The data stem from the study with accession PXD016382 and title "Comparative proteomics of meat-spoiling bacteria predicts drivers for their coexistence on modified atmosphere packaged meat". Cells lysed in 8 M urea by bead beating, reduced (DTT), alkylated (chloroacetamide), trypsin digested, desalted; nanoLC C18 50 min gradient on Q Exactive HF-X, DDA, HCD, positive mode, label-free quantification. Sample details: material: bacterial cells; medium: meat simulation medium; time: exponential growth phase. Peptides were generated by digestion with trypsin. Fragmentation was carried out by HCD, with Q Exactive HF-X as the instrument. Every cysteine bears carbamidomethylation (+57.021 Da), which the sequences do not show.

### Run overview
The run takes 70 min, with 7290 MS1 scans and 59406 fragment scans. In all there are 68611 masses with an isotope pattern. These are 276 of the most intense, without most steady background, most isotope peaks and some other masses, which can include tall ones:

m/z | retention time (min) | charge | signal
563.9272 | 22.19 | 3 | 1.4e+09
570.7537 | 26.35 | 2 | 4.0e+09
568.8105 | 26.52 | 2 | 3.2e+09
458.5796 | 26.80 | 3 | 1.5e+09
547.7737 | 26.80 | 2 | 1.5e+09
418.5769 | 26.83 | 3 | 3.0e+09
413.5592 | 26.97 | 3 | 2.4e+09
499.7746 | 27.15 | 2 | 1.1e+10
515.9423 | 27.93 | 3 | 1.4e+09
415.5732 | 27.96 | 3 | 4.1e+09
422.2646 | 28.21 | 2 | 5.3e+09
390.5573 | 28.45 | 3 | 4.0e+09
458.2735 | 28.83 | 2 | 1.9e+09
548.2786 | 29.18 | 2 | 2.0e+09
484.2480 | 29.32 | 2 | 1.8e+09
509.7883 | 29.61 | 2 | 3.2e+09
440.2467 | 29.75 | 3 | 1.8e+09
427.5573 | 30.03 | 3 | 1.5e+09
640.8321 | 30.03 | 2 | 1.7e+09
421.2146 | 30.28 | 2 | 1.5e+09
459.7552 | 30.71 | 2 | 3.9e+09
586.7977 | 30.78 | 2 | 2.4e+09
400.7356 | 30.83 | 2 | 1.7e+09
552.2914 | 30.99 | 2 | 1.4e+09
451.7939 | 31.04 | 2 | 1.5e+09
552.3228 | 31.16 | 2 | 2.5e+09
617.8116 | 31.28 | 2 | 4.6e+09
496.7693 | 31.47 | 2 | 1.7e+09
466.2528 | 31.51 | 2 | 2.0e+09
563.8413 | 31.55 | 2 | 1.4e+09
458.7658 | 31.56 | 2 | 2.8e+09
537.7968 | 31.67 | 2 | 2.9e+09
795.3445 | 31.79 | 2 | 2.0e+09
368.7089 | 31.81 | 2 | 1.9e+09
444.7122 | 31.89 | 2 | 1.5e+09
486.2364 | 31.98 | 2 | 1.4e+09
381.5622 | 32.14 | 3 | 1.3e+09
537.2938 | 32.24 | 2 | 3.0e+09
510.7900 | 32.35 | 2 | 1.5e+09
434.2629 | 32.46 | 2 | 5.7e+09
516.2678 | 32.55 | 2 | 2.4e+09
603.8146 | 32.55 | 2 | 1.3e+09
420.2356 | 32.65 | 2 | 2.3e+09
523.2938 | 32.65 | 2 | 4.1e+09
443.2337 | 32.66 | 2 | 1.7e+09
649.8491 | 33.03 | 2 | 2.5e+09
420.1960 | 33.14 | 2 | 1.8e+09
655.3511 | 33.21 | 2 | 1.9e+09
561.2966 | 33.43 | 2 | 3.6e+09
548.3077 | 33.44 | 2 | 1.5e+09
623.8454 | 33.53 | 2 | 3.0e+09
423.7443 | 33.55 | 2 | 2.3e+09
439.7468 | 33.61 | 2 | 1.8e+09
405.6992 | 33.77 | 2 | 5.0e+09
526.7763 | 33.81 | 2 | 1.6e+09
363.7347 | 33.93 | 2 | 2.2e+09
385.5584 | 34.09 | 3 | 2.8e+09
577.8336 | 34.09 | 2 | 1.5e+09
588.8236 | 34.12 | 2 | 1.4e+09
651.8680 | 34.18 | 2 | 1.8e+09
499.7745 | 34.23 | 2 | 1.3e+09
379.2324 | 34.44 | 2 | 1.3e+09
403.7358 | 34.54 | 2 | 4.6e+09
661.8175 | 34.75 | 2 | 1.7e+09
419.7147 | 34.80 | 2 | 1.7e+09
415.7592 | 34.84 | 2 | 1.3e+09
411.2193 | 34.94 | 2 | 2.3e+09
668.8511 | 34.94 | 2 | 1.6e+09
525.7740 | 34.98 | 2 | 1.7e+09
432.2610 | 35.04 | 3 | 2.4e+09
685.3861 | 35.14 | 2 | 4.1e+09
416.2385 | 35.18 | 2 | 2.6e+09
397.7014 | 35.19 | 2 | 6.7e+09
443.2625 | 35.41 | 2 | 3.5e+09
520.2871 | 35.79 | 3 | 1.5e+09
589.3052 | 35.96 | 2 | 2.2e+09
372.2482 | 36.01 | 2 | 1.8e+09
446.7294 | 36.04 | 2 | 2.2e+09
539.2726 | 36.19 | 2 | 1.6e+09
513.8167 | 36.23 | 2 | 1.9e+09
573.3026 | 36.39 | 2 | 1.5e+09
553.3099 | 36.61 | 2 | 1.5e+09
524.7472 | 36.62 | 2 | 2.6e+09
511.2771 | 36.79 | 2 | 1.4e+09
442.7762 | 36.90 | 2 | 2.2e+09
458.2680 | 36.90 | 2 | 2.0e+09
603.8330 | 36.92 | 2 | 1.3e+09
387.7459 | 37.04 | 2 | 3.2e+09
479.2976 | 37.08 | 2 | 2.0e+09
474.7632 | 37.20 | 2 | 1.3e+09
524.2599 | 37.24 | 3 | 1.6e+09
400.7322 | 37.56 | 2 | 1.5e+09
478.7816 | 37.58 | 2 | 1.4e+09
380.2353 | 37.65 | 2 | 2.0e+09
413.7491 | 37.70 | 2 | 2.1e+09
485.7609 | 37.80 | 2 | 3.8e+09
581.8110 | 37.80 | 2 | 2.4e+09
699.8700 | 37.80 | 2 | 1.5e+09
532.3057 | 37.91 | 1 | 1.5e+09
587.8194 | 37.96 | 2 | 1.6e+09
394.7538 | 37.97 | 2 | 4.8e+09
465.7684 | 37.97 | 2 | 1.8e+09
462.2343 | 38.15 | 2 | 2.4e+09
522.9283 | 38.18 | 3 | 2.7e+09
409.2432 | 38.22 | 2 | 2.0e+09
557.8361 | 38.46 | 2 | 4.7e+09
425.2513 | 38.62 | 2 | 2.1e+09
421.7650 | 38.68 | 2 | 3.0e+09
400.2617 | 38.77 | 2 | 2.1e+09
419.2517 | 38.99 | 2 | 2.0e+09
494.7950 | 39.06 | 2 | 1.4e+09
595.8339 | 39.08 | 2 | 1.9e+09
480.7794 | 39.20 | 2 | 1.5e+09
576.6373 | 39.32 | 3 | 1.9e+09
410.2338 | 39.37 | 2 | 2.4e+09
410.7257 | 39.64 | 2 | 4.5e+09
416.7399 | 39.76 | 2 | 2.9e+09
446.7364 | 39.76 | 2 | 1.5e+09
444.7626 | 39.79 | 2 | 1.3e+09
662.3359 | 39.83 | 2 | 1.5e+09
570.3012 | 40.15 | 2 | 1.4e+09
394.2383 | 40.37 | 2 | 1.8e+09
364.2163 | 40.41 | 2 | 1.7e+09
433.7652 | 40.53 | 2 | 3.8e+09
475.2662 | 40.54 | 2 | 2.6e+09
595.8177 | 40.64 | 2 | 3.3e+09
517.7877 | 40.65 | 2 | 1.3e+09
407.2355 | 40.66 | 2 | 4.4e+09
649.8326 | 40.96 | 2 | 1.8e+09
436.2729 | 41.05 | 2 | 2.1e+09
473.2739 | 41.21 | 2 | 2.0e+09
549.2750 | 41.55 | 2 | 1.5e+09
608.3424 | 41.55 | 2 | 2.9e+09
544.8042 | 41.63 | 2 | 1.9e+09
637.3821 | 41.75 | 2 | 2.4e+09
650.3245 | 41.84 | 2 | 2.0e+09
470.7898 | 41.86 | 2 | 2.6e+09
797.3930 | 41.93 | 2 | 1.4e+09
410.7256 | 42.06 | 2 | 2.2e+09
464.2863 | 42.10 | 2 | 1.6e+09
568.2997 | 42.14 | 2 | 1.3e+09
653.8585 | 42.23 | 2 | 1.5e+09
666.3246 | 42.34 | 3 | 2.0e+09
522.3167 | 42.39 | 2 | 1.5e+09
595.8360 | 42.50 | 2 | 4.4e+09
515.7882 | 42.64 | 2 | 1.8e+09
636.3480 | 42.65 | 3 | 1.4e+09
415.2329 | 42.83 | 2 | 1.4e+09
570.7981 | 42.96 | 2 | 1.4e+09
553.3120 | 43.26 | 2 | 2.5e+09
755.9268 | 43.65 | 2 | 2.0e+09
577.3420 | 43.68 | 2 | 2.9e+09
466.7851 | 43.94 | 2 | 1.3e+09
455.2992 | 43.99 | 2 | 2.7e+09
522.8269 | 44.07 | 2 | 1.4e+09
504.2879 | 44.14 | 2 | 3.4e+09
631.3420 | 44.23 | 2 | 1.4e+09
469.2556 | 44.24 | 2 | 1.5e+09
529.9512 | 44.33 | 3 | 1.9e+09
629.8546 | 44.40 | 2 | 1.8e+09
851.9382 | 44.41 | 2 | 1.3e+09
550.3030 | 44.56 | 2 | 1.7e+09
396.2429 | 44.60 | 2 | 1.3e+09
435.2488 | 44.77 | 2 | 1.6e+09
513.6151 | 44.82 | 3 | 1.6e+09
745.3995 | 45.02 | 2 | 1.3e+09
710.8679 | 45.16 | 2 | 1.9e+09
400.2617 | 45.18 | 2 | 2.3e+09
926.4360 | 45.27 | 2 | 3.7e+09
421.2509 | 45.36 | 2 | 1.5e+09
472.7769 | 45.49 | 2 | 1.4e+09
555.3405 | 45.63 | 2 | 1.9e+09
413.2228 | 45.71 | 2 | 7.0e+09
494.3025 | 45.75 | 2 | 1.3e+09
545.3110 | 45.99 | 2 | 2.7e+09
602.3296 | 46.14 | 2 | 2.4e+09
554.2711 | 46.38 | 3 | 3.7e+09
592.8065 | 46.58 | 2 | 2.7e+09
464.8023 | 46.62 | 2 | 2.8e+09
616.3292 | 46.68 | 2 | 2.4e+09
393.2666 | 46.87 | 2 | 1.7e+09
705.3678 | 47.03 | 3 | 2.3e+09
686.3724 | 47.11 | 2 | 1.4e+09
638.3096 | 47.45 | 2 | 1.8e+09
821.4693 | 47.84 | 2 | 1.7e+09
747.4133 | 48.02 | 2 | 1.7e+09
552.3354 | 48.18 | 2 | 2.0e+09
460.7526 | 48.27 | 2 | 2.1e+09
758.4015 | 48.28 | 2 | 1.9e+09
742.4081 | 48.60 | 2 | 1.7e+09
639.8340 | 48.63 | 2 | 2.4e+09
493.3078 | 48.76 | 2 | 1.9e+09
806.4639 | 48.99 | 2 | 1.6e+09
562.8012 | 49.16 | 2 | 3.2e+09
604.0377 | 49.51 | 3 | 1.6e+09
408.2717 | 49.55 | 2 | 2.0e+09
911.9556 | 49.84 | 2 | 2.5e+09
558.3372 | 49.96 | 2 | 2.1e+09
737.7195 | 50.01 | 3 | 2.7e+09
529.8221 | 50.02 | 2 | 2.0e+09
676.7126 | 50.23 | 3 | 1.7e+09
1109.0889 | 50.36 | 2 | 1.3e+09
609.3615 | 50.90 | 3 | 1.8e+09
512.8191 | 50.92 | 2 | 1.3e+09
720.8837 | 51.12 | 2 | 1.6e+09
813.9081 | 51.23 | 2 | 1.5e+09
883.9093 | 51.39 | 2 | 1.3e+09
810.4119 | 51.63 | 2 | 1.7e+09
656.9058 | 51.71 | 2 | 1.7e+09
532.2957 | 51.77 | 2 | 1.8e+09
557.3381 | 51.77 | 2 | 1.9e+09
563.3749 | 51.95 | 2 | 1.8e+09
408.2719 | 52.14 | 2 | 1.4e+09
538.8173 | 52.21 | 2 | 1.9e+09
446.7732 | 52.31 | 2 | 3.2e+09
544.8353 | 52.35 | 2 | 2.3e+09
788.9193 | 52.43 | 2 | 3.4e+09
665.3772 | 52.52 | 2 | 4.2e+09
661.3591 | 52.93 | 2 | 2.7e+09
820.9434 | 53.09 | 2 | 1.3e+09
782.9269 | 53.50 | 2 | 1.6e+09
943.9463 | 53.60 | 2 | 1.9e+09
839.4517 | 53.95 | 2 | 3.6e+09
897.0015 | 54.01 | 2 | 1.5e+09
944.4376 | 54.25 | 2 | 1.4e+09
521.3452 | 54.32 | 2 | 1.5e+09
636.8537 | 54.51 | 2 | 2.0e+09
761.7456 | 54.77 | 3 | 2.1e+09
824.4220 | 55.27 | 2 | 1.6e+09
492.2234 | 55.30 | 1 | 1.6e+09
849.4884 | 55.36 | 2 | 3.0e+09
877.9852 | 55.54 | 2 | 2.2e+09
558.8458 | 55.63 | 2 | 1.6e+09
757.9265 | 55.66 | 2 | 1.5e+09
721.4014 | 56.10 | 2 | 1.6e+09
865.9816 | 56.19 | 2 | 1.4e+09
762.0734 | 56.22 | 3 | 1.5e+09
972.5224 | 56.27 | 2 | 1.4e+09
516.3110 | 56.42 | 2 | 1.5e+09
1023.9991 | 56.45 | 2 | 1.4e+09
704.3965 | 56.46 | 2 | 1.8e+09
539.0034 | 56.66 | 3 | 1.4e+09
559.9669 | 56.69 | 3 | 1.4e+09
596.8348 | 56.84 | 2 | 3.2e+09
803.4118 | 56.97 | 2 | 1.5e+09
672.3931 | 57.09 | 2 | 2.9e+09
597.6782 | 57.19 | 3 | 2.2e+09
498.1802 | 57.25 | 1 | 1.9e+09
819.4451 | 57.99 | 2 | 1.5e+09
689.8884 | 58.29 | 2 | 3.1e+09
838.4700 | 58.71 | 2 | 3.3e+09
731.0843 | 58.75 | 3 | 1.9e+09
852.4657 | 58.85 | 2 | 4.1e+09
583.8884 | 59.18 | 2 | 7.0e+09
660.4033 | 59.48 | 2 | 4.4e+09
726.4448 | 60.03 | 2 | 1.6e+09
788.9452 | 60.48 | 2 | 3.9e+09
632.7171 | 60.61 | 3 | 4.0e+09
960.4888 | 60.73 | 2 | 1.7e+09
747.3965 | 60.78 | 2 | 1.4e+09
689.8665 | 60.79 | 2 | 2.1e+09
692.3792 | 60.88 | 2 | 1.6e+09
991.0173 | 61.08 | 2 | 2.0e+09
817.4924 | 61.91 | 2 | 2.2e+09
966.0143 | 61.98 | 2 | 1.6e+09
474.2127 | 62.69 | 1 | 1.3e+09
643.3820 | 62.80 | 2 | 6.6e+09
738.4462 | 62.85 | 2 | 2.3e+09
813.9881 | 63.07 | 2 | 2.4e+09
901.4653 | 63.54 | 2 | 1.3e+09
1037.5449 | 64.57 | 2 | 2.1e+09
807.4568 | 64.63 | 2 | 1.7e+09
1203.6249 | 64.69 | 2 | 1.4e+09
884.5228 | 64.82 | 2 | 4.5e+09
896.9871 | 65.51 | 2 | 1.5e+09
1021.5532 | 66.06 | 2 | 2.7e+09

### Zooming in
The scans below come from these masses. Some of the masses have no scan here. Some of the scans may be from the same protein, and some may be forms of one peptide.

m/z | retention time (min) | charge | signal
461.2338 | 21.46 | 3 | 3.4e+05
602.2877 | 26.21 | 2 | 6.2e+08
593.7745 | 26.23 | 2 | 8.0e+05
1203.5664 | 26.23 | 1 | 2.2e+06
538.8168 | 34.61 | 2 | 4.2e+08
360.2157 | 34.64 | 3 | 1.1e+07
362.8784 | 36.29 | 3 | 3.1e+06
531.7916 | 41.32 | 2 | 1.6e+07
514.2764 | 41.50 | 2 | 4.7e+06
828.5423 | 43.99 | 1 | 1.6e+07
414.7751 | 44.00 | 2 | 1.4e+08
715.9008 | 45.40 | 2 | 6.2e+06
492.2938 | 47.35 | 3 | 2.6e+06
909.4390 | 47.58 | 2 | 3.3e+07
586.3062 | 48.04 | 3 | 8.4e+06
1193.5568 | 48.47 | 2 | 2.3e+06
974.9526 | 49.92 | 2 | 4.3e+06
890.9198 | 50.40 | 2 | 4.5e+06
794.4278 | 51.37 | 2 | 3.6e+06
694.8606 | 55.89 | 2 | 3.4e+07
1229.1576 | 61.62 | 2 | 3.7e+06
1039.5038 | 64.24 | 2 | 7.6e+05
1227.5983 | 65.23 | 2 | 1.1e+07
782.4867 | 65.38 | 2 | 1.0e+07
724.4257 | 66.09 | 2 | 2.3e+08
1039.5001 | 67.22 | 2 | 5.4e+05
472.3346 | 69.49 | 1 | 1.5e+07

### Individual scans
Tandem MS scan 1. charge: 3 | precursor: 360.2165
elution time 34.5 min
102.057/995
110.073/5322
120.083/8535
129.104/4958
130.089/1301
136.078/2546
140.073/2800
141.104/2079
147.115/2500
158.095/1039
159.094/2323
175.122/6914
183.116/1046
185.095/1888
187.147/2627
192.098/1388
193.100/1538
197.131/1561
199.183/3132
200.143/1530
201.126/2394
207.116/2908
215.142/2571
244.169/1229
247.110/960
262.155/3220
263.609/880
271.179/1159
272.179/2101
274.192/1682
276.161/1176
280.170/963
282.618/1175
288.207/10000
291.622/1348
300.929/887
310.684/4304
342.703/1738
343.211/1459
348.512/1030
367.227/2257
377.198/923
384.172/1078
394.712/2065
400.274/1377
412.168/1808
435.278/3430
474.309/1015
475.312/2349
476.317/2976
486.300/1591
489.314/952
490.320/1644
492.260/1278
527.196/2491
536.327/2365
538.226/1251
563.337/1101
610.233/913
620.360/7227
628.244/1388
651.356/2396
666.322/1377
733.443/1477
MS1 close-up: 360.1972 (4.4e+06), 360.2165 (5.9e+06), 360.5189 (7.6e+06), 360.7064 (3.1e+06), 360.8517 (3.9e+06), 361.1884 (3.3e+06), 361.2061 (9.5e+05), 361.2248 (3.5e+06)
Candidates:
1) ETIIGYRPK as its M+2 isotope (99%)
Fragment matches: 620.360 = y5; 129.104 = y1-H2O; 310.684 = y5 2+; 136.078 = immonium Y; 147.115 = y1; 367.227 = y6 2+; 733.443 = y6; 400.274 = y3; 130.089 = y1-NH3; 244.169 = y2; 563.337 = y4; 102.057 = a1

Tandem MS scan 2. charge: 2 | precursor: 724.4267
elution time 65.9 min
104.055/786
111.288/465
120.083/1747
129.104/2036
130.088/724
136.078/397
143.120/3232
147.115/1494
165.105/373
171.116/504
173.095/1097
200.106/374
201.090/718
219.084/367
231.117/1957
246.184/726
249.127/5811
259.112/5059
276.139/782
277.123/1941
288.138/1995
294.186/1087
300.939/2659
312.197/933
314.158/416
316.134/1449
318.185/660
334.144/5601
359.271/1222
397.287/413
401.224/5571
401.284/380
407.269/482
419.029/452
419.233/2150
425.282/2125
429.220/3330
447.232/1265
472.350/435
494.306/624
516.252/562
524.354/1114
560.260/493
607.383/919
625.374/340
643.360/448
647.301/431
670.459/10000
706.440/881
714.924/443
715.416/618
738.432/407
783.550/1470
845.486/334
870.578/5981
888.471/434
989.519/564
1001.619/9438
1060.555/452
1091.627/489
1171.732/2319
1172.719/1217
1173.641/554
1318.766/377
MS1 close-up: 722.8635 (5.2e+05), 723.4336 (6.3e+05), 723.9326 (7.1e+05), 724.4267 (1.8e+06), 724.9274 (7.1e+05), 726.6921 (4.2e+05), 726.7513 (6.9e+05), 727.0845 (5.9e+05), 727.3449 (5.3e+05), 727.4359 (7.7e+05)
Candidates:
1) EFGIMSIPTLLVK (99%)
Fragment matches: 670.459 = y6; 1001.619 = y9; 870.578 = y8; 249.127 = a2; 334.144 = b3; 259.112 = b2-H2O; 429.220 = b4-H2O; 143.120 = int GI-CO; 1171.732 = y11; 419.233 = a4; 425.282 = int IPTL; 129.104 = y1-H2O; 277.123 = b2; 120.083 = immonium F; 147.115 = y1; 783.550 = y7; 316.134 = b3-H2O; 447.232 = b4; 359.271 = y3; 524.354 = int PTLLV; 294.186 = int IPT-H2O; 312.197 = int IPT; 104.055 = immonium M; 246.184 = y2; 130.088 = y1-NH3; 318.185 = int FGI; 715.416 = parent-H2O 2+; 171.116 = int GI; 560.260 = b5-H2O; 647.301 = b6-H2O; 219.084 = int MS

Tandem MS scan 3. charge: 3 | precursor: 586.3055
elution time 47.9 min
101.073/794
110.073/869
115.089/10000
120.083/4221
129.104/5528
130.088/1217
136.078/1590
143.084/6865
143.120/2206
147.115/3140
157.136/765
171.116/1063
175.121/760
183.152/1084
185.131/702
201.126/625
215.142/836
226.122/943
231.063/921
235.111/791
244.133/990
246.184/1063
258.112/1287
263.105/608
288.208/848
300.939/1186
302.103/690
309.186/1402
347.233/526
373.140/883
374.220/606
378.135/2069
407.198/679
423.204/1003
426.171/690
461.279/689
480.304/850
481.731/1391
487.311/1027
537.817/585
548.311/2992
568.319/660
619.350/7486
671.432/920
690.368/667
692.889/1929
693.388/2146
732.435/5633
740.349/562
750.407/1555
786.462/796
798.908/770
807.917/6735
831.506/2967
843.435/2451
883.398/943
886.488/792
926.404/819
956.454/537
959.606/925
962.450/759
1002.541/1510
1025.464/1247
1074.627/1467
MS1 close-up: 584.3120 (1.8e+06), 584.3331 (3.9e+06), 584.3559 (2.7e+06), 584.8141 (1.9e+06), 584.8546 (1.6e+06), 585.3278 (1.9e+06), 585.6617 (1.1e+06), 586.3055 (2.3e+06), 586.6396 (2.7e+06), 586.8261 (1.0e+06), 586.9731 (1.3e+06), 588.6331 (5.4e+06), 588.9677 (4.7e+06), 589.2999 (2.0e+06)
Candidates:
1) AADDFYDKVLASNTVK (99%)
Fragment matches: 115.089 = a2; 619.350 = y6; 143.084 = b2; 807.917 = y14 2+; 732.435 = y7; 129.104 = y1-H2O; 120.083 = immonium F; 147.115 = y1; 548.311 = y5; 831.506 = y8; 843.435 = y15 2+; 693.388 = y12 2+ M+1; 378.135 = int DDF; 692.889 = y12 2+; 136.078 = immonium Y; 750.407 = y13 2+; 1074.627 = y10; 258.112 = b3; 1025.464 = b9; 130.088 = y1-NH3; 246.184 = y2; 244.133 = int DK; 959.606 = y9; 231.063 = int DD; 373.140 = b4; 480.304 = y9 2+; 926.404 = b8; 235.111 = int DF-CO; 798.908 = y14-H2O 2+; 157.136 = int LA-CO; 185.131 = int LA; 302.103 = int ADD; 426.171 = int DFY; 461.279 = y4; 407.198 = int YDK; 201.126 = int TV; 263.105 = int DF; 537.817 = y10 2+; 347.233 = y3

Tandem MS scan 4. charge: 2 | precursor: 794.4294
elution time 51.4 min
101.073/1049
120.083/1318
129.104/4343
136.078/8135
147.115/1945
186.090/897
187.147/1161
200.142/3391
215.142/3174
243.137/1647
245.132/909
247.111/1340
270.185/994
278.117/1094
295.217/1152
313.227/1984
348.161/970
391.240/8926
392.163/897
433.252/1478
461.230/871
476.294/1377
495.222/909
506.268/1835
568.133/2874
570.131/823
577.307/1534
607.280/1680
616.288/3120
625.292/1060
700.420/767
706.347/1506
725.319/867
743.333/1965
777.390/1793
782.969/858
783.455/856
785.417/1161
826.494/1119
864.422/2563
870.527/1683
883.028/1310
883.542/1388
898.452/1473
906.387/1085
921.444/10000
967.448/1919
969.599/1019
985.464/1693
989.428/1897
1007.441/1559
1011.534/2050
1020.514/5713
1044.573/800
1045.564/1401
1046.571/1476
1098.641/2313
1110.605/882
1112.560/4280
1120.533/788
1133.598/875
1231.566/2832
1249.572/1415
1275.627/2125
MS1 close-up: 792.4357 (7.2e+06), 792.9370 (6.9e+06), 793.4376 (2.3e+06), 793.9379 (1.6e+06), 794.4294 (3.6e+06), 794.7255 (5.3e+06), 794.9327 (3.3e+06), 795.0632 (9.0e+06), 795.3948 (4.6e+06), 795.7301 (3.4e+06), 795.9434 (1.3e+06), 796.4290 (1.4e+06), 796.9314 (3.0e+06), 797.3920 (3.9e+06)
Candidates:
1) AKIYPYLMFENAK (90%)
Fragment matches: 136.078 = immonium Y; 129.104 = y1-H2O; 1112.560 = y9; 200.142 = b2; 1275.627 = y10; 313.227 = b3; 147.115 = y1; 476.294 = b4; 120.083 = immonium F; 785.417 = parent-H2O 2+; 295.217 = b3-H2O
Looks chimeric with: ELPKGDDETYTIVGSAEADPFK, charge 3, m/z 794.73; its peaks: 243.137 = b2; 391.240 = y3; 506.268 = y4; 577.307 = y5; 706.347 = y6; 777.390 = y7; 864.422 = y8; 921.444 = y9; 985.464 = b9; 1020.514 = y10; 1133.598 = y11; 1249.572 = b11

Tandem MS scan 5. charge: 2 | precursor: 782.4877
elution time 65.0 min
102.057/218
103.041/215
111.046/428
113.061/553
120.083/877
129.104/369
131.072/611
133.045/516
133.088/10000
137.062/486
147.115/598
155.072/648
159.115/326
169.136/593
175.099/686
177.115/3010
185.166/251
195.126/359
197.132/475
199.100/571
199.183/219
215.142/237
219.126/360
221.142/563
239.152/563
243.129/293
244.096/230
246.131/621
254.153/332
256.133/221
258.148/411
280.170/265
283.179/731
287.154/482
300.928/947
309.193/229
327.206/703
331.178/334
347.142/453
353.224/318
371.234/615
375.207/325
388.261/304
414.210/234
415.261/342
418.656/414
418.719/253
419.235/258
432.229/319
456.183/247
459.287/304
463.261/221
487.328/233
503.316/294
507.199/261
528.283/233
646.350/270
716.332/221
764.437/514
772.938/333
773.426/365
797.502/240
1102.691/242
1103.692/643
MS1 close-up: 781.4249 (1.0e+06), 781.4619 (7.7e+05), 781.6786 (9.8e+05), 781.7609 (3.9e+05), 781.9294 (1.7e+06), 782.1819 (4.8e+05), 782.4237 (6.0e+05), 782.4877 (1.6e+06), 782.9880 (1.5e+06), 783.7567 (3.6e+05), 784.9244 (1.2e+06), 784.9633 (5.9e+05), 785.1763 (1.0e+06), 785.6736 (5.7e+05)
Candidates: no reliable match

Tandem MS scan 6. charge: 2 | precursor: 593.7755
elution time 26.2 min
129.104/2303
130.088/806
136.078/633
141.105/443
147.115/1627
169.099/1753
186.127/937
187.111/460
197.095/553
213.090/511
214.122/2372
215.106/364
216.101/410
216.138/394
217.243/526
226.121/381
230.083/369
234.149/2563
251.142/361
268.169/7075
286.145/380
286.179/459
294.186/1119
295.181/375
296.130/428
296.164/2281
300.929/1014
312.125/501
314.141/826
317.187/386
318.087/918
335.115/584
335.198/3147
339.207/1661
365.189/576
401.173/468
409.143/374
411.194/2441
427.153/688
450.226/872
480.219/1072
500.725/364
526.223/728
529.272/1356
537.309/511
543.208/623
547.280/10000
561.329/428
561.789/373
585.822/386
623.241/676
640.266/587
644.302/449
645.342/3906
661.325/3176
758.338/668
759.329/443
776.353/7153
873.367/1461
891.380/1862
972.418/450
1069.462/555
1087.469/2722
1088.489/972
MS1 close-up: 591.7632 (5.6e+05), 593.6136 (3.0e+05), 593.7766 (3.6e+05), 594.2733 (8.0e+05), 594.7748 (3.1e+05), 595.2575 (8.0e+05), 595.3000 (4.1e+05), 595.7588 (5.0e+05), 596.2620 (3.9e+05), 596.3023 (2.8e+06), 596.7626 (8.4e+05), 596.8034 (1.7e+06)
Candidates:
1) VN[Ammonia-loss]VDDNPDTSK (30%)
Fragment matches: 547.280 = y5; 776.353 = y7; 268.169 = a3; 661.325 = y6; 335.198 = y3; 1087.469 = y10; 234.149 = y2; 411.194 = b4; 129.104 = y1-H2O; 296.164 = b3; 891.380 = y8; 169.099 = a2; 147.115 = y1; 873.367 = y8-H2O; 529.272 = y5-H2O; 450.226 = y4; 314.141 = int PDT; 130.088 = y1-NH3; 526.223 = b5; 427.153 = int N[Ammonia-loss]VDD; 623.241 = b6-NH3; 758.338 = y7-H2O; 640.266 = b6; 1069.462 = y10-H2O; 197.095 = b2; 213.090 = int PD; 312.125 = int N[Ammonia-loss]VD; 401.173 = int PDTS; 187.111 = int VD-CO; 644.302 = y6-NH3; 759.329 = y7-NH3; 296.130 = int PDT-H2O; 216.138 = y2-H2O; 317.187 = y3-H2O; 215.106 = int VD

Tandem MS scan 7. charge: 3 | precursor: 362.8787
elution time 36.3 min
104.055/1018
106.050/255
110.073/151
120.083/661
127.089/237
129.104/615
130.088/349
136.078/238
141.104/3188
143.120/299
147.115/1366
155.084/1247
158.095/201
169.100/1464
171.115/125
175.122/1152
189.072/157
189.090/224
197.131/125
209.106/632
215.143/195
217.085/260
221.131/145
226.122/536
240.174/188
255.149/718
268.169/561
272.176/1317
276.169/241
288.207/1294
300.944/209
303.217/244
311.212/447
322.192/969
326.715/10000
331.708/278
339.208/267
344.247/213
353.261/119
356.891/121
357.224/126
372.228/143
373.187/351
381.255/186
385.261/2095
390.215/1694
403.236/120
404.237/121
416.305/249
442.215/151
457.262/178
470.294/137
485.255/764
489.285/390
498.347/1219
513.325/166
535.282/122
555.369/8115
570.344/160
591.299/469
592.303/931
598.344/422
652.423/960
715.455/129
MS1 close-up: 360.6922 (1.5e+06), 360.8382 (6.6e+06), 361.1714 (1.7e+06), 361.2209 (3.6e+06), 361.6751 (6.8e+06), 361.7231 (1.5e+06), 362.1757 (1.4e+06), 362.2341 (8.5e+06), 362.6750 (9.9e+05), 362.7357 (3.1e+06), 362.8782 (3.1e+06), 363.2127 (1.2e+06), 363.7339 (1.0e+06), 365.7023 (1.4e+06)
Candidates:
1) AHIYLVNTR (90%)
Fragment matches: 390.215 = y3; 175.122 = y1; 322.192 = b3; 485.255 = b4; 209.106 = b2; 598.344 = b5; 489.285 = y4; 373.187 = y3-NH3; 276.169 = y2; 136.078 = immonium Y; 158.095 = y1-NH3; 457.262 = a4; 570.344 = a5; 110.073 = immonium H

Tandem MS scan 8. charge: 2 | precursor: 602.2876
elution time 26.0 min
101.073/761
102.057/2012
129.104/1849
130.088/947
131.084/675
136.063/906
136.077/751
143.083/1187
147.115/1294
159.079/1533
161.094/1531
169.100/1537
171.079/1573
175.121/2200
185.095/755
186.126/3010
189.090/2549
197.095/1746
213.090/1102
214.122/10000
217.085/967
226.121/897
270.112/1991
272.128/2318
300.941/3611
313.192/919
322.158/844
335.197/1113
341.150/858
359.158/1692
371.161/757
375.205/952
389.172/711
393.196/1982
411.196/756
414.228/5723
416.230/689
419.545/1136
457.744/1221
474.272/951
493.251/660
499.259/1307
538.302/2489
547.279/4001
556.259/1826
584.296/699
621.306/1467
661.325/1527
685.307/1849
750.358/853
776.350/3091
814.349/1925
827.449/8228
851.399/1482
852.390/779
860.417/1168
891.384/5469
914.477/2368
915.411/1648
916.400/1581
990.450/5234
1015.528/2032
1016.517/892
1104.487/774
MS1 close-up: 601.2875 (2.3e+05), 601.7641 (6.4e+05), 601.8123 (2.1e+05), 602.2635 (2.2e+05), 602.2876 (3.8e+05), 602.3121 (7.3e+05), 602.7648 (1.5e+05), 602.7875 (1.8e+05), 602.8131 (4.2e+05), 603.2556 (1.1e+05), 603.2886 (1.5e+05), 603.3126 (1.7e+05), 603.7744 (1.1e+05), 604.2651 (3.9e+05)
Candidates:
1) VNVDDNPDTSK (99%)
Fragment matches: 214.122 = b2; 891.384 = y8; 990.450 = y9; 547.279 = y5; 776.350 = y7; 186.126 = a2; 129.104 = y1-H2O; 197.095 = b2-NH3; 661.325 = y6; 147.115 = y1; 335.197 = y3; 130.088 = y1-NH3; 313.192 = b3; 322.158 = y6-H2O 2+; 1104.487 = y10; 411.196 = b4-NH3
Looks chimeric with: ASETEEYAM[Oxidation]R, charge 2, m/z 601.76; its peaks: 159.079 = b2; 175.121 = y1; 389.172 = b4; 393.196 = y3; 556.259 = y4; 685.307 = y5; 814.349 = y6

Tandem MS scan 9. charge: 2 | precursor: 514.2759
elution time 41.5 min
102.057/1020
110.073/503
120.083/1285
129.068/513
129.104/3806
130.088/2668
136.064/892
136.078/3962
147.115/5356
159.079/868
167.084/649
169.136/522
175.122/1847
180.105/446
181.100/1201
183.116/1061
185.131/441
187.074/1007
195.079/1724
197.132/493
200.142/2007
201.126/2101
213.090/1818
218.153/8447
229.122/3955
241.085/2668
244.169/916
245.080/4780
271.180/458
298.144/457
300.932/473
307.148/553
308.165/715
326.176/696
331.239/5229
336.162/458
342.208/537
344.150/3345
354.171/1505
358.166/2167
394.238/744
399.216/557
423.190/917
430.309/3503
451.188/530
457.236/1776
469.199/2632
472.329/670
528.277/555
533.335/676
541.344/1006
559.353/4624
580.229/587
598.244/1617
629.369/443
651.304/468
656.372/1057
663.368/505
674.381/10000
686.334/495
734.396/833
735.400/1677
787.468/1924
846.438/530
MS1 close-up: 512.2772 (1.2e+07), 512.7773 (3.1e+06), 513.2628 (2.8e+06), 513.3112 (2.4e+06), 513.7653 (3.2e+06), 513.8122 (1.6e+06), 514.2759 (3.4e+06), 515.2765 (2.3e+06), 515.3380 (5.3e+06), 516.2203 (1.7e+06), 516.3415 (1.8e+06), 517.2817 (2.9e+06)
Candidates:
1) EE[Dehydrated]LDEVIAK (45%)
2) E[Dehydrated]ELDEVIAK (45%)
Fragment matches (first sequence): 674.381 = y6; 218.153 = y2; 147.115 = y1; 331.239 = y3; 245.080 = int DE; 559.353 = y5; 229.122 = int LD; 129.104 = y1-H2O; 430.309 = y4; 344.150 = int DEV; 130.088 = y1-NH3; 241.085 = b2; 469.199 = b4; 358.166 = int LDE; 201.126 = y2-NH3; 200.142 = y2-H2O; 787.468 = y7; 213.090 = a2; 457.236 = int LDEV; 598.244 = b5; 354.171 = b3; 656.372 = y6-H2O; 102.057 = a1; 541.344 = y5-H2O; 394.238 = y7 2+; 326.176 = a3; 580.229 = b5-H2O; 342.208 = int EVI; 451.188 = b4-H2O; 336.162 = b3-H2O; 185.131 = int IA

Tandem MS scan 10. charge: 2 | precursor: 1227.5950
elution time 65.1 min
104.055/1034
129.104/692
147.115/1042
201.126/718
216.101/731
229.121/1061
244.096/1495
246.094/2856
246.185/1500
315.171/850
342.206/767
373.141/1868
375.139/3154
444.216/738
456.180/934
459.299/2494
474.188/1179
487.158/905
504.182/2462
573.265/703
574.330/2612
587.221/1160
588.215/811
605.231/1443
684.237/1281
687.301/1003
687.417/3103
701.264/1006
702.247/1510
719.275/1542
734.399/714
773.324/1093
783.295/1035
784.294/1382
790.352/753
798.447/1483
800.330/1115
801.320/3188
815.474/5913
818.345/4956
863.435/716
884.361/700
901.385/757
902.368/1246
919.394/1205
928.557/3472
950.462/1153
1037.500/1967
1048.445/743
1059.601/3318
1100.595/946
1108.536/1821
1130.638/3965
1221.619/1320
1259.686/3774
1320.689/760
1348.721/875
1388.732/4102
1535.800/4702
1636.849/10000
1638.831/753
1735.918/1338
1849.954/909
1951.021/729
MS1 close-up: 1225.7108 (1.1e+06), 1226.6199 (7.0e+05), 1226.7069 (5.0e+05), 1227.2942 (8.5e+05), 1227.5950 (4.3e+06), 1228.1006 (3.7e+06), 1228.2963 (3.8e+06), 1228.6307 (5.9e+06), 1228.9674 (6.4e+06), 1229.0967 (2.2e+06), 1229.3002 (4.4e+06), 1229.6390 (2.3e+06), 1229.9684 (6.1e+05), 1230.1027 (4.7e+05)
Candidates:
1) MNEETNVTFEEAMIQLDNVVK (99%)
Fragment matches: 1636.849 = y14; 815.474 = y7; 818.345 = b7; 1535.800 = y13; 1388.732 = y12; 1130.638 = y10; 1259.686 = y11; 928.557 = y8; 1059.601 = y9; 801.320 = b7-NH3; 375.139 = b3; 687.417 = y6; 246.094 = b2; 574.330 = y5; 459.299 = y4; 504.182 = b4; 373.141 = int NEE; 719.275 = b6; 702.247 = b6-NH3; 246.185 = y2; 244.096 = int NE; 798.447 = y7-NH3; 605.231 = b5; 1735.918 = y15; 902.368 = b8-NH3; 919.394 = b8; 474.188 = int NEET; 587.221 = b5-H2O; 800.330 = b7-H2O; 229.121 = int LD; 147.115 = y1; 104.055 = immonium M; 701.264 = b6-H2O; 1849.954 = y16; 487.158 = b4-NH3; 315.171 = int TNV; 901.385 = b8-H2O; 790.352 = a7; 1048.445 = b9-H2O; 444.216 = int ETNV; 216.101 = int TN; 1951.021 = y17; 201.126 = int VT; 129.104 = y1-H2O

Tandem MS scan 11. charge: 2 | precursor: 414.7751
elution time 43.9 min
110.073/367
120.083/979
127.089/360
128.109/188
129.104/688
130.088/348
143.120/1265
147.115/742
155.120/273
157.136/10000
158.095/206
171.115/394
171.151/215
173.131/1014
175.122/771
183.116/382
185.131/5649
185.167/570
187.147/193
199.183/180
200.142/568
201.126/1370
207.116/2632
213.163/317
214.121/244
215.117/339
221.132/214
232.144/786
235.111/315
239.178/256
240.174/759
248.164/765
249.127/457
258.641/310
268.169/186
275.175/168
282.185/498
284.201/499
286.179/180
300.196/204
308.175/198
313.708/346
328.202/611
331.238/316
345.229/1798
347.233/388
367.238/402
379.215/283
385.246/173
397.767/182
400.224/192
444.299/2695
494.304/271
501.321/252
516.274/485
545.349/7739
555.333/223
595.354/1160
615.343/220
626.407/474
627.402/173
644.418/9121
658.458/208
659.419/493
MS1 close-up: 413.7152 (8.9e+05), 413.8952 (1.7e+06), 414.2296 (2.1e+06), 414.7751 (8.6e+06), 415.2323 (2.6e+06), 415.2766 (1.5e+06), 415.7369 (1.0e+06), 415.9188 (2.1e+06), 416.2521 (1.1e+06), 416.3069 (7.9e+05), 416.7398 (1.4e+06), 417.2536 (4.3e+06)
Candidates:
1) AIVTVLGR (99%)
Fragment matches: 157.136 = a2; 644.418 = y6; 545.349 = y5; 185.131 = b2; 444.299 = y4; 345.229 = y3; 201.126 = int VT; 143.120 = int LG-CO; 173.131 = int VT-CO; 232.144 = y2; 175.122 = y1; 328.202 = y3-NH3; 185.167 = int IV-CO; 284.201 = b3; 282.185 = int VTV-H2O; 626.407 = y6-H2O; 367.238 = b4-H2O; 171.115 = int LG; 183.116 = int VT-H2O; 313.708 = y6-H2O 2+; 215.117 = y2-NH3; 213.163 = int IV; 158.095 = y1-NH3; 300.196 = int VTV; 385.246 = b4

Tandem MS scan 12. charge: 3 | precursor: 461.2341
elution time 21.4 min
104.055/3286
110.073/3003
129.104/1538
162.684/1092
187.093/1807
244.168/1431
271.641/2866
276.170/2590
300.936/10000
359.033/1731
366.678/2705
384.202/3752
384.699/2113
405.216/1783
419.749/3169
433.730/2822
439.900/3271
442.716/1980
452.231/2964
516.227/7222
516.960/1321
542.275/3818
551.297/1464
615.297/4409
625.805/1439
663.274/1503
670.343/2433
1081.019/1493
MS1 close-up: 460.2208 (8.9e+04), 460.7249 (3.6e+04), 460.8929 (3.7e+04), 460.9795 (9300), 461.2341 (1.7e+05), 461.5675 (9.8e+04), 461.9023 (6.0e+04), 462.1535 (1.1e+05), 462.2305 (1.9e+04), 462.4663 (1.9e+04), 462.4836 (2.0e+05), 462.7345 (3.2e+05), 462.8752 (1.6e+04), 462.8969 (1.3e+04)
Candidates:
1) M[Oxidation]RPDVPQHETR (99%)
Fragment matches: 516.227 = b4; 615.297 = b5; 542.275 = y4; 384.202 = y6 2+; 104.055 = immonium M; 439.900 = parent-CH4SO 3+; 110.073 = immonium H; 452.231 = b4-CH4SO; 271.641 = y4 2+; 433.730 = y7 2+; 276.170 = y2; 670.343 = y5; 405.216 = y3

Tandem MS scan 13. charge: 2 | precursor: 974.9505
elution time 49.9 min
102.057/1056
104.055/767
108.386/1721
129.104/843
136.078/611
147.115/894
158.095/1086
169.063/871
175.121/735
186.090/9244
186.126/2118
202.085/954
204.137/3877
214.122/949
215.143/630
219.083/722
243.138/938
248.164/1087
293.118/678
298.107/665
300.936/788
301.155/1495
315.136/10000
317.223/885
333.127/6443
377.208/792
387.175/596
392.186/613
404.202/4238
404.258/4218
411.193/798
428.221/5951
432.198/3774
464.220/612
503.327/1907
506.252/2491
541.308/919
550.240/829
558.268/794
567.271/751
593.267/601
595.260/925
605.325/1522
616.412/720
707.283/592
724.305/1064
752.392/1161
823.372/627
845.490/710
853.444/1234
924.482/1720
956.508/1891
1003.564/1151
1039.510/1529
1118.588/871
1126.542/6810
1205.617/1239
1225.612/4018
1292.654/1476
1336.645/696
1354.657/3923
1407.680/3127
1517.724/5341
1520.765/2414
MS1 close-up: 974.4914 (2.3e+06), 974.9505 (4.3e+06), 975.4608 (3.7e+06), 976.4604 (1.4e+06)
Candidates:
1) MSNVYEVSDATFVEETK (90%)
Fragment matches: 1126.542 = y10; 333.127 = b3; 1517.724 = y13; 404.202 = a4; 1225.612 = y11; 1354.657 = y12; 432.198 = b4; 506.252 = y4; 924.482 = y8; 1039.510 = y9; 605.325 = y5; 301.155 = int SNV; 853.444 = y7; 752.392 = y6; 248.164 = y2; 724.305 = b6; 102.057 = immonium E; 595.260 = b5; 147.115 = y1; 129.104 = y1-H2O; 377.208 = y3; 104.055 = immonium M; 567.271 = a5; 219.083 = b2; 1336.645 = y12-H2O; 823.372 = b7; 392.186 = int VYE; 464.220 = int SNVY; 136.078 = immonium Y; 707.283 = b6-NH3

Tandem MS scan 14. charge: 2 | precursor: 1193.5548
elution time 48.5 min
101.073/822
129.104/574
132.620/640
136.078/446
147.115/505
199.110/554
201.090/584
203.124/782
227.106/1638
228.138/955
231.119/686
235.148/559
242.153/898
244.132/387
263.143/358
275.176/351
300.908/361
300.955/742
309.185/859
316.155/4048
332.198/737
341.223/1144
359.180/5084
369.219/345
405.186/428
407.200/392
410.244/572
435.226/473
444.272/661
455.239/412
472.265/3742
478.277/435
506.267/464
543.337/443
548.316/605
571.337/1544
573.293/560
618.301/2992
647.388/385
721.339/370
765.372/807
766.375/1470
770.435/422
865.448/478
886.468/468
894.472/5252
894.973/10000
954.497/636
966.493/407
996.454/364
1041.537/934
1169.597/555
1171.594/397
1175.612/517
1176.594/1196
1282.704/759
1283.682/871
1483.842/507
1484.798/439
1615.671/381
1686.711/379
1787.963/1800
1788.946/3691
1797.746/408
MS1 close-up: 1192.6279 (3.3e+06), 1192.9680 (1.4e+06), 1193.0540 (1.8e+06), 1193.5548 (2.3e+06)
Candidates:
1) MVQLVQADGETTDFEM[Oxidation]KEPEA as its M+2 isotope (90%)
Fragment matches: 359.180 = b3; 316.155 = y3; 472.265 = b4; 571.337 = b5; 341.223 = int VQL; 101.073 = immonium Q; 203.124 = a2; 231.119 = b2; 444.272 = a4; 201.090 = y2-H2O; 573.293 = y5; 543.337 = a5; 405.186 = int EM[Oxidation]K; 770.435 = b7; 455.239 = b4-NH3; 996.454 = y8

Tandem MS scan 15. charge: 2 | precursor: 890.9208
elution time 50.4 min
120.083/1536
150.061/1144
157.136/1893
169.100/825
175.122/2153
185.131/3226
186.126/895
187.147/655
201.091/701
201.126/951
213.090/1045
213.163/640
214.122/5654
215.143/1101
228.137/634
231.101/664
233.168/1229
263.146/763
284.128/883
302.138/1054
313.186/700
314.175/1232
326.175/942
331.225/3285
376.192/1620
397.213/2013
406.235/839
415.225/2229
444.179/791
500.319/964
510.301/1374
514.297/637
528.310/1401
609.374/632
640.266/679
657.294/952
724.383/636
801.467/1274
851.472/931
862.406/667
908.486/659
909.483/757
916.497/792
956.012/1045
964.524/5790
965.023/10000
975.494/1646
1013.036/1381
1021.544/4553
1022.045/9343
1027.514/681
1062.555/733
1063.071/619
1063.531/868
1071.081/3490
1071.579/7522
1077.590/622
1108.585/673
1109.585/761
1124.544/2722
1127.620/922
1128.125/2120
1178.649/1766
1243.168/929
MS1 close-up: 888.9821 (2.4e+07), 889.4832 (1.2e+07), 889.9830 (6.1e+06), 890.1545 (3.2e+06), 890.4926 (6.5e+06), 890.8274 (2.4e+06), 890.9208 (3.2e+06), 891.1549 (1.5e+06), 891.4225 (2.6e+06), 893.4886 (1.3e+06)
Relative to scan 8, this peptide measures about 577.27 Da heavier. Shared peaks include that scan's b2. Moved by the same mass: that scan's y1 to 724.383 (y6 here), y5 to 1124.544 (y10 here).
Candidates:
1) VNVDDNPDTSKEFGIM (90%)
Fragment matches: 214.122 = b2; 1124.544 = y10; 120.083 = immonium F; 150.061 = y1; 657.294 = b6; 186.126 = a2; 263.146 = y2; 640.266 = b6-NH3; 724.383 = y6

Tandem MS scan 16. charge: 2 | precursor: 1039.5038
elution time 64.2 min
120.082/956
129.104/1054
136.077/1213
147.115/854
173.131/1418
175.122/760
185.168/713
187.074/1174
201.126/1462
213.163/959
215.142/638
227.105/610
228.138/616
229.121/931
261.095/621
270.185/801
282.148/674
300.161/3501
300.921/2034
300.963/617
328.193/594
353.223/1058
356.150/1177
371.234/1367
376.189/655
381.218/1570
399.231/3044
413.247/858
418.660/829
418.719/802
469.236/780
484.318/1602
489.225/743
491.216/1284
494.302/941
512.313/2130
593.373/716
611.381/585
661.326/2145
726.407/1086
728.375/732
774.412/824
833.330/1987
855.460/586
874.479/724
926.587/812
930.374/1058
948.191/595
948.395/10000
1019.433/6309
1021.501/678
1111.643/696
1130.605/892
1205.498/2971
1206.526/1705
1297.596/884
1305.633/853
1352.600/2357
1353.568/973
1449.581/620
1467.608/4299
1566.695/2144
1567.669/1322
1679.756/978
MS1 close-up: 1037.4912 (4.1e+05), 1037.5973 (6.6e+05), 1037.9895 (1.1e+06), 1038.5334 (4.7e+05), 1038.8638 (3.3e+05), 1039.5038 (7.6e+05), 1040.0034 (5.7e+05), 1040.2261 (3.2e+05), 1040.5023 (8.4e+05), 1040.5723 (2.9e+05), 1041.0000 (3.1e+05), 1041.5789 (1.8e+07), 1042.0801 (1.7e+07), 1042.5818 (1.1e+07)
Candidates:
1) EGLVLVDFWAPW[Oxidation]CGPCR (70%)
Fragment matches: 948.395 = y7; 1019.433 = y8; 1467.608 = y11; 300.161 = b3; 399.231 = b4; 1205.498 = y9; 1352.600 = y10; 1566.695 = y12; 512.313 = b5; 484.318 = a5; 381.218 = b4-H2O; 371.234 = a4; 187.074 = b2; 726.407 = b7; 1679.756 = y13; 213.163 = int LV; 120.082 = immonium F; 494.302 = b5-H2O; 1130.605 = b10; 270.185 = int GLV; 175.122 = y1; 489.225 = y4; 593.373 = b6-H2O; 185.168 = int LV-CO; 282.148 = b3-H2O; 1449.581 = y11-H2O; 328.193 = int LVD; 855.460 = b8-H2O; 611.381 = b6

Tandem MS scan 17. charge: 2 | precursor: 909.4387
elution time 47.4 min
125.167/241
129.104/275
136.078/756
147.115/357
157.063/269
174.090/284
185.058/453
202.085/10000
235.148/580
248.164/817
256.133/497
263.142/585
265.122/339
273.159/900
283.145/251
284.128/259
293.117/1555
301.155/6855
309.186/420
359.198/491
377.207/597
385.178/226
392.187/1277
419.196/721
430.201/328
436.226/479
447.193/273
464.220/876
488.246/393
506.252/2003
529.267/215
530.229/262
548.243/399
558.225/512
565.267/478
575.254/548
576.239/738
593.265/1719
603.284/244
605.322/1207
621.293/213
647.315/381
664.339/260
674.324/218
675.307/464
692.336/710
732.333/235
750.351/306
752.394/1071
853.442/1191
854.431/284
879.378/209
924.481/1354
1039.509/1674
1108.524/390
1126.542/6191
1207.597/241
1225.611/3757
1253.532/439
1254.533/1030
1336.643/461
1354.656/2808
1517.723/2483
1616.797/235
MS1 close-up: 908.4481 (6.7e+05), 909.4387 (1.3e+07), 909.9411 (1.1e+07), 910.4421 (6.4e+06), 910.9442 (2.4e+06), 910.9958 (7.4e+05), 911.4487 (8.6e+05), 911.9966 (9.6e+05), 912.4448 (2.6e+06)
Compared with scan 13, this peptide measures about 131.02 Da lighter. The peaks in common include that scan's y6, y7, y8, y9, y10, y11, y12 and y13. Moved by the same mass: that scan's b7 to 692.336 (b6 here).
Candidates:
1) SNVYEVSDATFVEETK (99%)
Fragment matches: 202.085 = b2; 301.155 = b3; 1126.542 = y10; 1225.611 = y11; 1354.656 = y12; 1517.723 = y13; 506.252 = y4; 593.265 = b5; 1039.509 = y9; 293.117 = int YE; 924.481 = y8; 392.187 = int VYE; 605.322 = y5; 853.442 = y7; 752.394 = y6; 273.159 = a3; 464.220 = b4; 248.164 = y2; 136.078 = immonium Y; 576.239 = b5-NH3; 692.336 = b6; 377.207 = y3; 263.142 = int VY; 235.148 = int VY-CO; 575.254 = b5-H2O; 359.198 = y3-H2O; 436.226 = a4; 565.267 = a5; 675.307 = b6-NH3; 1336.643 = y12-H2O; 185.058 = b2-NH3; 488.246 = y4-H2O; 1108.524 = y10-H2O; 147.115 = y1; 265.122 = int YE-CO; 174.090 = a2; 129.104 = y1-H2O; 447.193 = b4-NH3; 664.339 = a6; 284.128 = b3-NH3; 283.145 = b3-H2O; 1207.597 = y11-H2O; 1616.797 = y14; 674.324 = b6-H2O

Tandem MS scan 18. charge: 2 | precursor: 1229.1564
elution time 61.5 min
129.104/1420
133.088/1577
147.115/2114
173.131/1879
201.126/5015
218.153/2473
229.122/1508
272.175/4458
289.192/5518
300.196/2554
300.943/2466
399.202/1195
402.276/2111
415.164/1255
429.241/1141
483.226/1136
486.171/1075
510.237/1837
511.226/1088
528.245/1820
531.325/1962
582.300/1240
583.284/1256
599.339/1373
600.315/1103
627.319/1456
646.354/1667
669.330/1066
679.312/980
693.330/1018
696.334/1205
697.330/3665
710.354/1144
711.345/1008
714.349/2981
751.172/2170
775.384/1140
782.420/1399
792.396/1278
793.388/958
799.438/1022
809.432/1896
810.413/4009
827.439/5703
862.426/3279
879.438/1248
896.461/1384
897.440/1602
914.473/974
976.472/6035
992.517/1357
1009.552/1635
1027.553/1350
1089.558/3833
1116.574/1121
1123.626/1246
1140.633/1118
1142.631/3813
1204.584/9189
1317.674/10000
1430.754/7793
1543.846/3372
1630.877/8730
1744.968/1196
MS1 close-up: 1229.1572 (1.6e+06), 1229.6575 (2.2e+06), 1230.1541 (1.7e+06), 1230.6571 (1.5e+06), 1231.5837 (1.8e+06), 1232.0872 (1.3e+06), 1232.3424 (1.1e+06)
Candidates:
1) SLVEGNNISLLLDINSEDEIAAK (99%)
Fragment matches: 1317.674 = y12; 1204.584 = y11; 1630.877 = y15; 1430.754 = y13; 976.472 = y9; 827.439 = b8; 289.192 = y3; 201.126 = b2; 810.413 = b8-NH3; 1089.558 = y10; 697.330 = b7-NH3; 1543.846 = y14; 862.426 = y8; 714.349 = b7; 300.196 = b3; 218.153 = y2; 147.115 = y1; 402.276 = y4; 531.325 = y5; 809.432 = b8-H2O; 173.131 = a2; 646.354 = y6; 1009.552 = b10-H2O; 897.440 = b9-NH3; 229.122 = int VE; 129.104 = y1-H2O; 896.461 = b9-H2O; 1027.553 = b10; 583.284 = b6-NH3; 415.164 = int EGNN; 1123.626 = b11-NH3; 582.300 = b6-H2O; 696.334 = b7-H2O; 399.202 = int GNNI; 429.241 = b4; 1140.633 = b11; 799.438 = a8; 914.473 = b9

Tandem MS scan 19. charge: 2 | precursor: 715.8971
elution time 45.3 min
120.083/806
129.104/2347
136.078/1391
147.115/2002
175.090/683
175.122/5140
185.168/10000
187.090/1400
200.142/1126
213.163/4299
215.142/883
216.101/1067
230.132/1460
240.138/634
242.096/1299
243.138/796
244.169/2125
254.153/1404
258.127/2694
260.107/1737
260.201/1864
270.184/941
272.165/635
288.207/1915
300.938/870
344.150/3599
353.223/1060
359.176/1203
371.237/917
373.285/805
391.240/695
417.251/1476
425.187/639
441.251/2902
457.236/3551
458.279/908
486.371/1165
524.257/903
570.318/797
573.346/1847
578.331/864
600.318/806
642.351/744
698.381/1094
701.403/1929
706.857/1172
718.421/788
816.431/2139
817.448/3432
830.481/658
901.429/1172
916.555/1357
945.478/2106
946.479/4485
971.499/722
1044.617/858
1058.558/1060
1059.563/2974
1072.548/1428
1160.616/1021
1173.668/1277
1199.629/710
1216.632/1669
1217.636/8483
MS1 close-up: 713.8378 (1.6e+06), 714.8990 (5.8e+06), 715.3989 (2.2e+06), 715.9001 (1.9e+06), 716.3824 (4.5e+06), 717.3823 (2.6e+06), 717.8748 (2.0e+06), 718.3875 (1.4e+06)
Candidates:
1) AWEQVVNDTLKK (90%)
Fragment matches: 258.127 = b2; 129.104 = y1-H2O; 147.115 = y1; 701.403 = y6-NH3; 230.132 = a2; 916.555 = y8; 1173.668 = y10; 359.176 = a3; 578.331 = y10-H2O 2+; 1044.617 = y9; 718.421 = y6

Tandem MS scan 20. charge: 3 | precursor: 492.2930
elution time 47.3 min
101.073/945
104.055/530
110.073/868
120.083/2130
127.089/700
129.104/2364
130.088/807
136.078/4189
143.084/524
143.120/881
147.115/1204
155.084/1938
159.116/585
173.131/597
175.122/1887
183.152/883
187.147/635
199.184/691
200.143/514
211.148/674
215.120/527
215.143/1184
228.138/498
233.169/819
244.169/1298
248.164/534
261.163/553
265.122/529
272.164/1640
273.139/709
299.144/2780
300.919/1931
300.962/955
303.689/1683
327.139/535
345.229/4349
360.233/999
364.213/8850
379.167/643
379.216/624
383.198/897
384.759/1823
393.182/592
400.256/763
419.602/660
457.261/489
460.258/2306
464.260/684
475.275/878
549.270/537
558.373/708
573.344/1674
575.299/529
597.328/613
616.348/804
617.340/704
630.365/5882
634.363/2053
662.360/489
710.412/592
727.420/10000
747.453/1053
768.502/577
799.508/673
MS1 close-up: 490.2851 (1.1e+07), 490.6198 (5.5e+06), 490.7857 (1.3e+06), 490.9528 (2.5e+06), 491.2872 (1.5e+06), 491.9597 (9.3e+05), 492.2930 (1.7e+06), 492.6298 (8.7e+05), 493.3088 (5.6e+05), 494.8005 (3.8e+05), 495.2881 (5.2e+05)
Candidates:
1) LKQTYLPGLDGIR as its M+1 isotope (99%)
Fragment matches: 727.420 = y7; 364.213 = y7 2+; 630.365 = y6; 345.229 = y3; 136.078 = immonium Y; 460.258 = y4; 634.363 = b5; 155.084 = int PG; 175.122 = y1; 573.344 = y5; 747.453 = b6; 101.073 = immonium Q; 383.198 = int PGLD; 183.152 = int LP-CO; 616.348 = b5-H2O; 617.340 = b5-NH3; 127.089 = int PG-CO; 211.148 = int LP; 393.182 = int QTY; 265.122 = int TY

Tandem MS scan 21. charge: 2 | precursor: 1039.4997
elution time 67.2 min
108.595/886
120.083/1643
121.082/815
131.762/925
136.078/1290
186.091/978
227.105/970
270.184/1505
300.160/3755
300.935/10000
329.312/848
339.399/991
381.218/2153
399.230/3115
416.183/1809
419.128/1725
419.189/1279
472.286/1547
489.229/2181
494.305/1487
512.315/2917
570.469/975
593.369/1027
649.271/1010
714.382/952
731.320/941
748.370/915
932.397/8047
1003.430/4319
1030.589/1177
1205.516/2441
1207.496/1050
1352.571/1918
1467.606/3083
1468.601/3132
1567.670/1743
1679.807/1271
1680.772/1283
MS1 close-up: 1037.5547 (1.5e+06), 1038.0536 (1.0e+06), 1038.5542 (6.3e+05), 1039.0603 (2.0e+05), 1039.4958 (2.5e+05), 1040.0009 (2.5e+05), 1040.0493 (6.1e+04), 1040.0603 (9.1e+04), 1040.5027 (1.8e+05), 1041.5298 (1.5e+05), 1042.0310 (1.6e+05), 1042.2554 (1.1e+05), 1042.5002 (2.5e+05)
Candidates:
1) EGLVLVDFW[Oxidation]APWCGPCR (90%)
Fragment matches: 932.397 = y7; 1003.430 = y8; 300.160 = b3; 1468.601 = y11 M+1; 399.230 = b4; 1467.606 = y11; 512.315 = b5; 1205.516 = y9; 489.229 = y4; 381.218 = b4-H2O; 1352.571 = y10; 120.083 = immonium F; 270.184 = int GLV; 494.305 = b5-H2O; 593.369 = b6-H2O; 649.271 = y5

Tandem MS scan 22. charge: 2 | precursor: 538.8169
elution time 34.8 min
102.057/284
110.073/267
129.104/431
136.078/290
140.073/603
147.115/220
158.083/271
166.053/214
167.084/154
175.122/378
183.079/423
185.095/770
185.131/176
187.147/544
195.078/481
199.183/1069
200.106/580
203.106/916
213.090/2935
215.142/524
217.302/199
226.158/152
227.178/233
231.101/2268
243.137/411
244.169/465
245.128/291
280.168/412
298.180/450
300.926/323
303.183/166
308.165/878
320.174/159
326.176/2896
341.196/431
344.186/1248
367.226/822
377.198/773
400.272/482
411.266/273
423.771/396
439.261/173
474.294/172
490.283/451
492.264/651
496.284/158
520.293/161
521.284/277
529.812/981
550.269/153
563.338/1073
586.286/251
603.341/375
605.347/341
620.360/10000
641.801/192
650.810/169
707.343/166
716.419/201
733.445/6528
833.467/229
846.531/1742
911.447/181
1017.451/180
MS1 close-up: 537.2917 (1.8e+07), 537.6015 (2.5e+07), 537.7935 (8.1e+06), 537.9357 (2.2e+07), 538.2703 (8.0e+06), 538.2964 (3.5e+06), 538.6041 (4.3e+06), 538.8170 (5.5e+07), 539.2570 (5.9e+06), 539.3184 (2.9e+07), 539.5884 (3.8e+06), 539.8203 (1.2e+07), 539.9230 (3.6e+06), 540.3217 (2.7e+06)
Candidates:
1) ETIIGYRPK (99%)
Fragment matches: 620.360 = y5; 733.445 = y6; 213.090 = b2-H2O; 326.176 = b3-H2O; 231.101 = b2; 846.531 = y7; 344.186 = b3; 563.338 = y4; 199.183 = int II-CO; 529.812 = parent-H2O 2+; 203.106 = a2; 367.226 = y6 2+; 377.198 = int GYR; 187.147 = int TI-CO; 215.142 = int TI; 400.272 = y3; 244.169 = y2; 490.283 = int IGYR; 129.104 = y1-H2O; 423.771 = y7 2+; 136.078 = immonium Y; 102.057 = a1; 227.178 = int II; 833.467 = b7; 147.115 = y1; 716.419 = y6-NH3; 439.261 = b4-H2O; 474.294 = y8 2+; 320.174 = int YR; 496.284 = b5-H2O; 226.158 = y2-H2O

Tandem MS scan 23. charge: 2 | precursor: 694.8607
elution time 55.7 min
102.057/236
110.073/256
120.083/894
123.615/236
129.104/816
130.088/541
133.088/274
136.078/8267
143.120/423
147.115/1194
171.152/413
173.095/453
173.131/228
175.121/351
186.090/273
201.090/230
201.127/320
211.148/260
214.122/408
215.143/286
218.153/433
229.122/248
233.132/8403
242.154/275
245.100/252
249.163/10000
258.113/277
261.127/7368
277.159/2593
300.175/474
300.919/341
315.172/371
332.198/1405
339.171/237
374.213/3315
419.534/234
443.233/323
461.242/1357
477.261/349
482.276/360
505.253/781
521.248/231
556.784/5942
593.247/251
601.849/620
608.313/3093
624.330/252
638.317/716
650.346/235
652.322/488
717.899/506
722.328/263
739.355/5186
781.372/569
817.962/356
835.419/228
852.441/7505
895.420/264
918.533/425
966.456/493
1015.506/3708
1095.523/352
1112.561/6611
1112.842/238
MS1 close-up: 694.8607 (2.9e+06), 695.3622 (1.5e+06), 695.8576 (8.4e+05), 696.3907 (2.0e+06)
Against scan 4, the neutral mass is about 199.14 Da lighter. The peaks in common include that scan's y1 and y9. Shifted by that mass: that scan's b4 to 277.159 (b2 here).
Candidates:
1) IYPYLMFENAK (99%)
Fragment matches: 249.163 = a2; 233.132 = int YP-CO; 136.078 = immonium Y; 852.441 = y7; 261.127 = int YP; 1112.561 = y9; 556.784 = y9 2+; 739.355 = y6; 1015.506 = y8; 374.213 = b3; 608.313 = y5; 277.159 = b2; 332.198 = y3; 461.242 = y4; 147.115 = y1; 120.083 = immonium F; 129.104 = y1-H2O; 505.253 = int PYLM; 638.317 = y10 2+; 781.372 = int PYLMFE; 130.088 = y1-NH3; 652.322 = int PYLMF; 218.153 = y2; 315.172 = y3-NH3; 443.233 = y4-H2O; 201.127 = y2-NH3; 186.090 = int NA; 722.328 = y6-NH3; 102.057 = immonium E; 521.248 = int LMFE; 835.419 = y7-NH3

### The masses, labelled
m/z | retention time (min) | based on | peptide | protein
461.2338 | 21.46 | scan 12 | M[Oxidation]RPDVPQHETR | Acetyltransferase (A0A291KJG0)
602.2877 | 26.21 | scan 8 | VNVDDNPDTSK | trxA
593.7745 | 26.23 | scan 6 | VN[Ammonia-loss]VDDNPDTSK (only a guess) | trxA, if the peptide is right
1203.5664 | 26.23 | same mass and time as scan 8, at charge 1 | VNVDDNPDTSK | trxA
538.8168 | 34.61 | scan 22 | ETIIGYRPK | trxA
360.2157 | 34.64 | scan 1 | ETIIGYRPK as its M+2 isotope | trxA
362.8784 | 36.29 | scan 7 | AHIYLVNTR | Acetyltransferase (A0A291KJG0)
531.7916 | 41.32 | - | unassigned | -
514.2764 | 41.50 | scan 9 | EE[Dehydrated]LDEVIAK (site uncertain) | trxA
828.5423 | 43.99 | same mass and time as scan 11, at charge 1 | AIVTVLGR | UPF0237 protein BTBSAS_10169 (A0A1D2LM79)
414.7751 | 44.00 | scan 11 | AIVTVLGR | UPF0237 protein BTBSAS_10169 (A0A1D2LM79)
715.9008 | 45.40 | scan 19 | AWEQVVNDTLKK | Acetyltransferase (A0A291KJG0)
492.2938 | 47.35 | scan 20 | LKQTYLPGLDGIR as its M+1 isotope | Acetyltransferase (A0A291KJG0)
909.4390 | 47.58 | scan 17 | SNVYEVSDATFVEETK | trxA
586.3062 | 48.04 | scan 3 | AADDFYDKVLASNTVK | VOC family protein (A0A1D2JZY2)
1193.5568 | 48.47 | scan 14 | MVQLVQADGETTDFEM[Oxidation]KEPEA as its M+2 isotope | xseB
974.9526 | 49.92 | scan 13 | MSNVYEVSDATFVEETK | trxA
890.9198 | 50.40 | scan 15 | VNVDDNPDTSKEFGIM | trxA
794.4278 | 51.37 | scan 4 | AKIYPYLMFENAK | VOC family protein (A0A1D2JZY2)
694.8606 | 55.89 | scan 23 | IYPYLMFENAK | VOC family protein (A0A1D2JZY2)
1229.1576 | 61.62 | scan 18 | SLVEGNNISLLLDINSEDEIAAK | VOC family protein (A0A1D2JZY2)
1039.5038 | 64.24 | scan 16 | EGLVLVDFWAPW[Oxidation]CGPCR (uncertain) | trxA, if the peptide is right
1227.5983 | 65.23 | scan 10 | MNEETNVTFEEAMIQLDNVVK | xseB
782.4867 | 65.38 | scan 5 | unassigned | -
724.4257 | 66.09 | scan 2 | EFGIMSIPTLLVK | trxA
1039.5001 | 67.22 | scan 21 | EGLVLVDFW[Oxidation]APWCGPCR | trxA
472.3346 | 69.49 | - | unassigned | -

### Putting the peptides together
- Scans 1, 2, 8, 9, 13, 15, 17, 21 and 22: 8 peptides of Thioredoxin (trxA, A0A1D2K295). These scans cover residues 1-34, 56-79 and 86-103 of its 105 residues. Scans 6 and 16 may belong here too.
- Scans 3, 4, 18 and 23: 4 peptides of VOC family protein (CNY62_08895, A0A1D2JZY2). These scans cover residues 2-14 and 74-112 of its 150 residues.
- Scans 7, 12, 19 and 20: 4 peptides of Acetyltransferase (CNY62_03100, A0A291KJG0). These scans cover residues 5-17, 225-235, 523-531 and 535-546 of its 599 residues.
- Scans 10 and 14: 2 peptides of Exodeoxyribonuclease 7 small subunit (xseB, A0A1D2LNW5). These scans cover residues 1-21 and 58-78 of its 78 residues.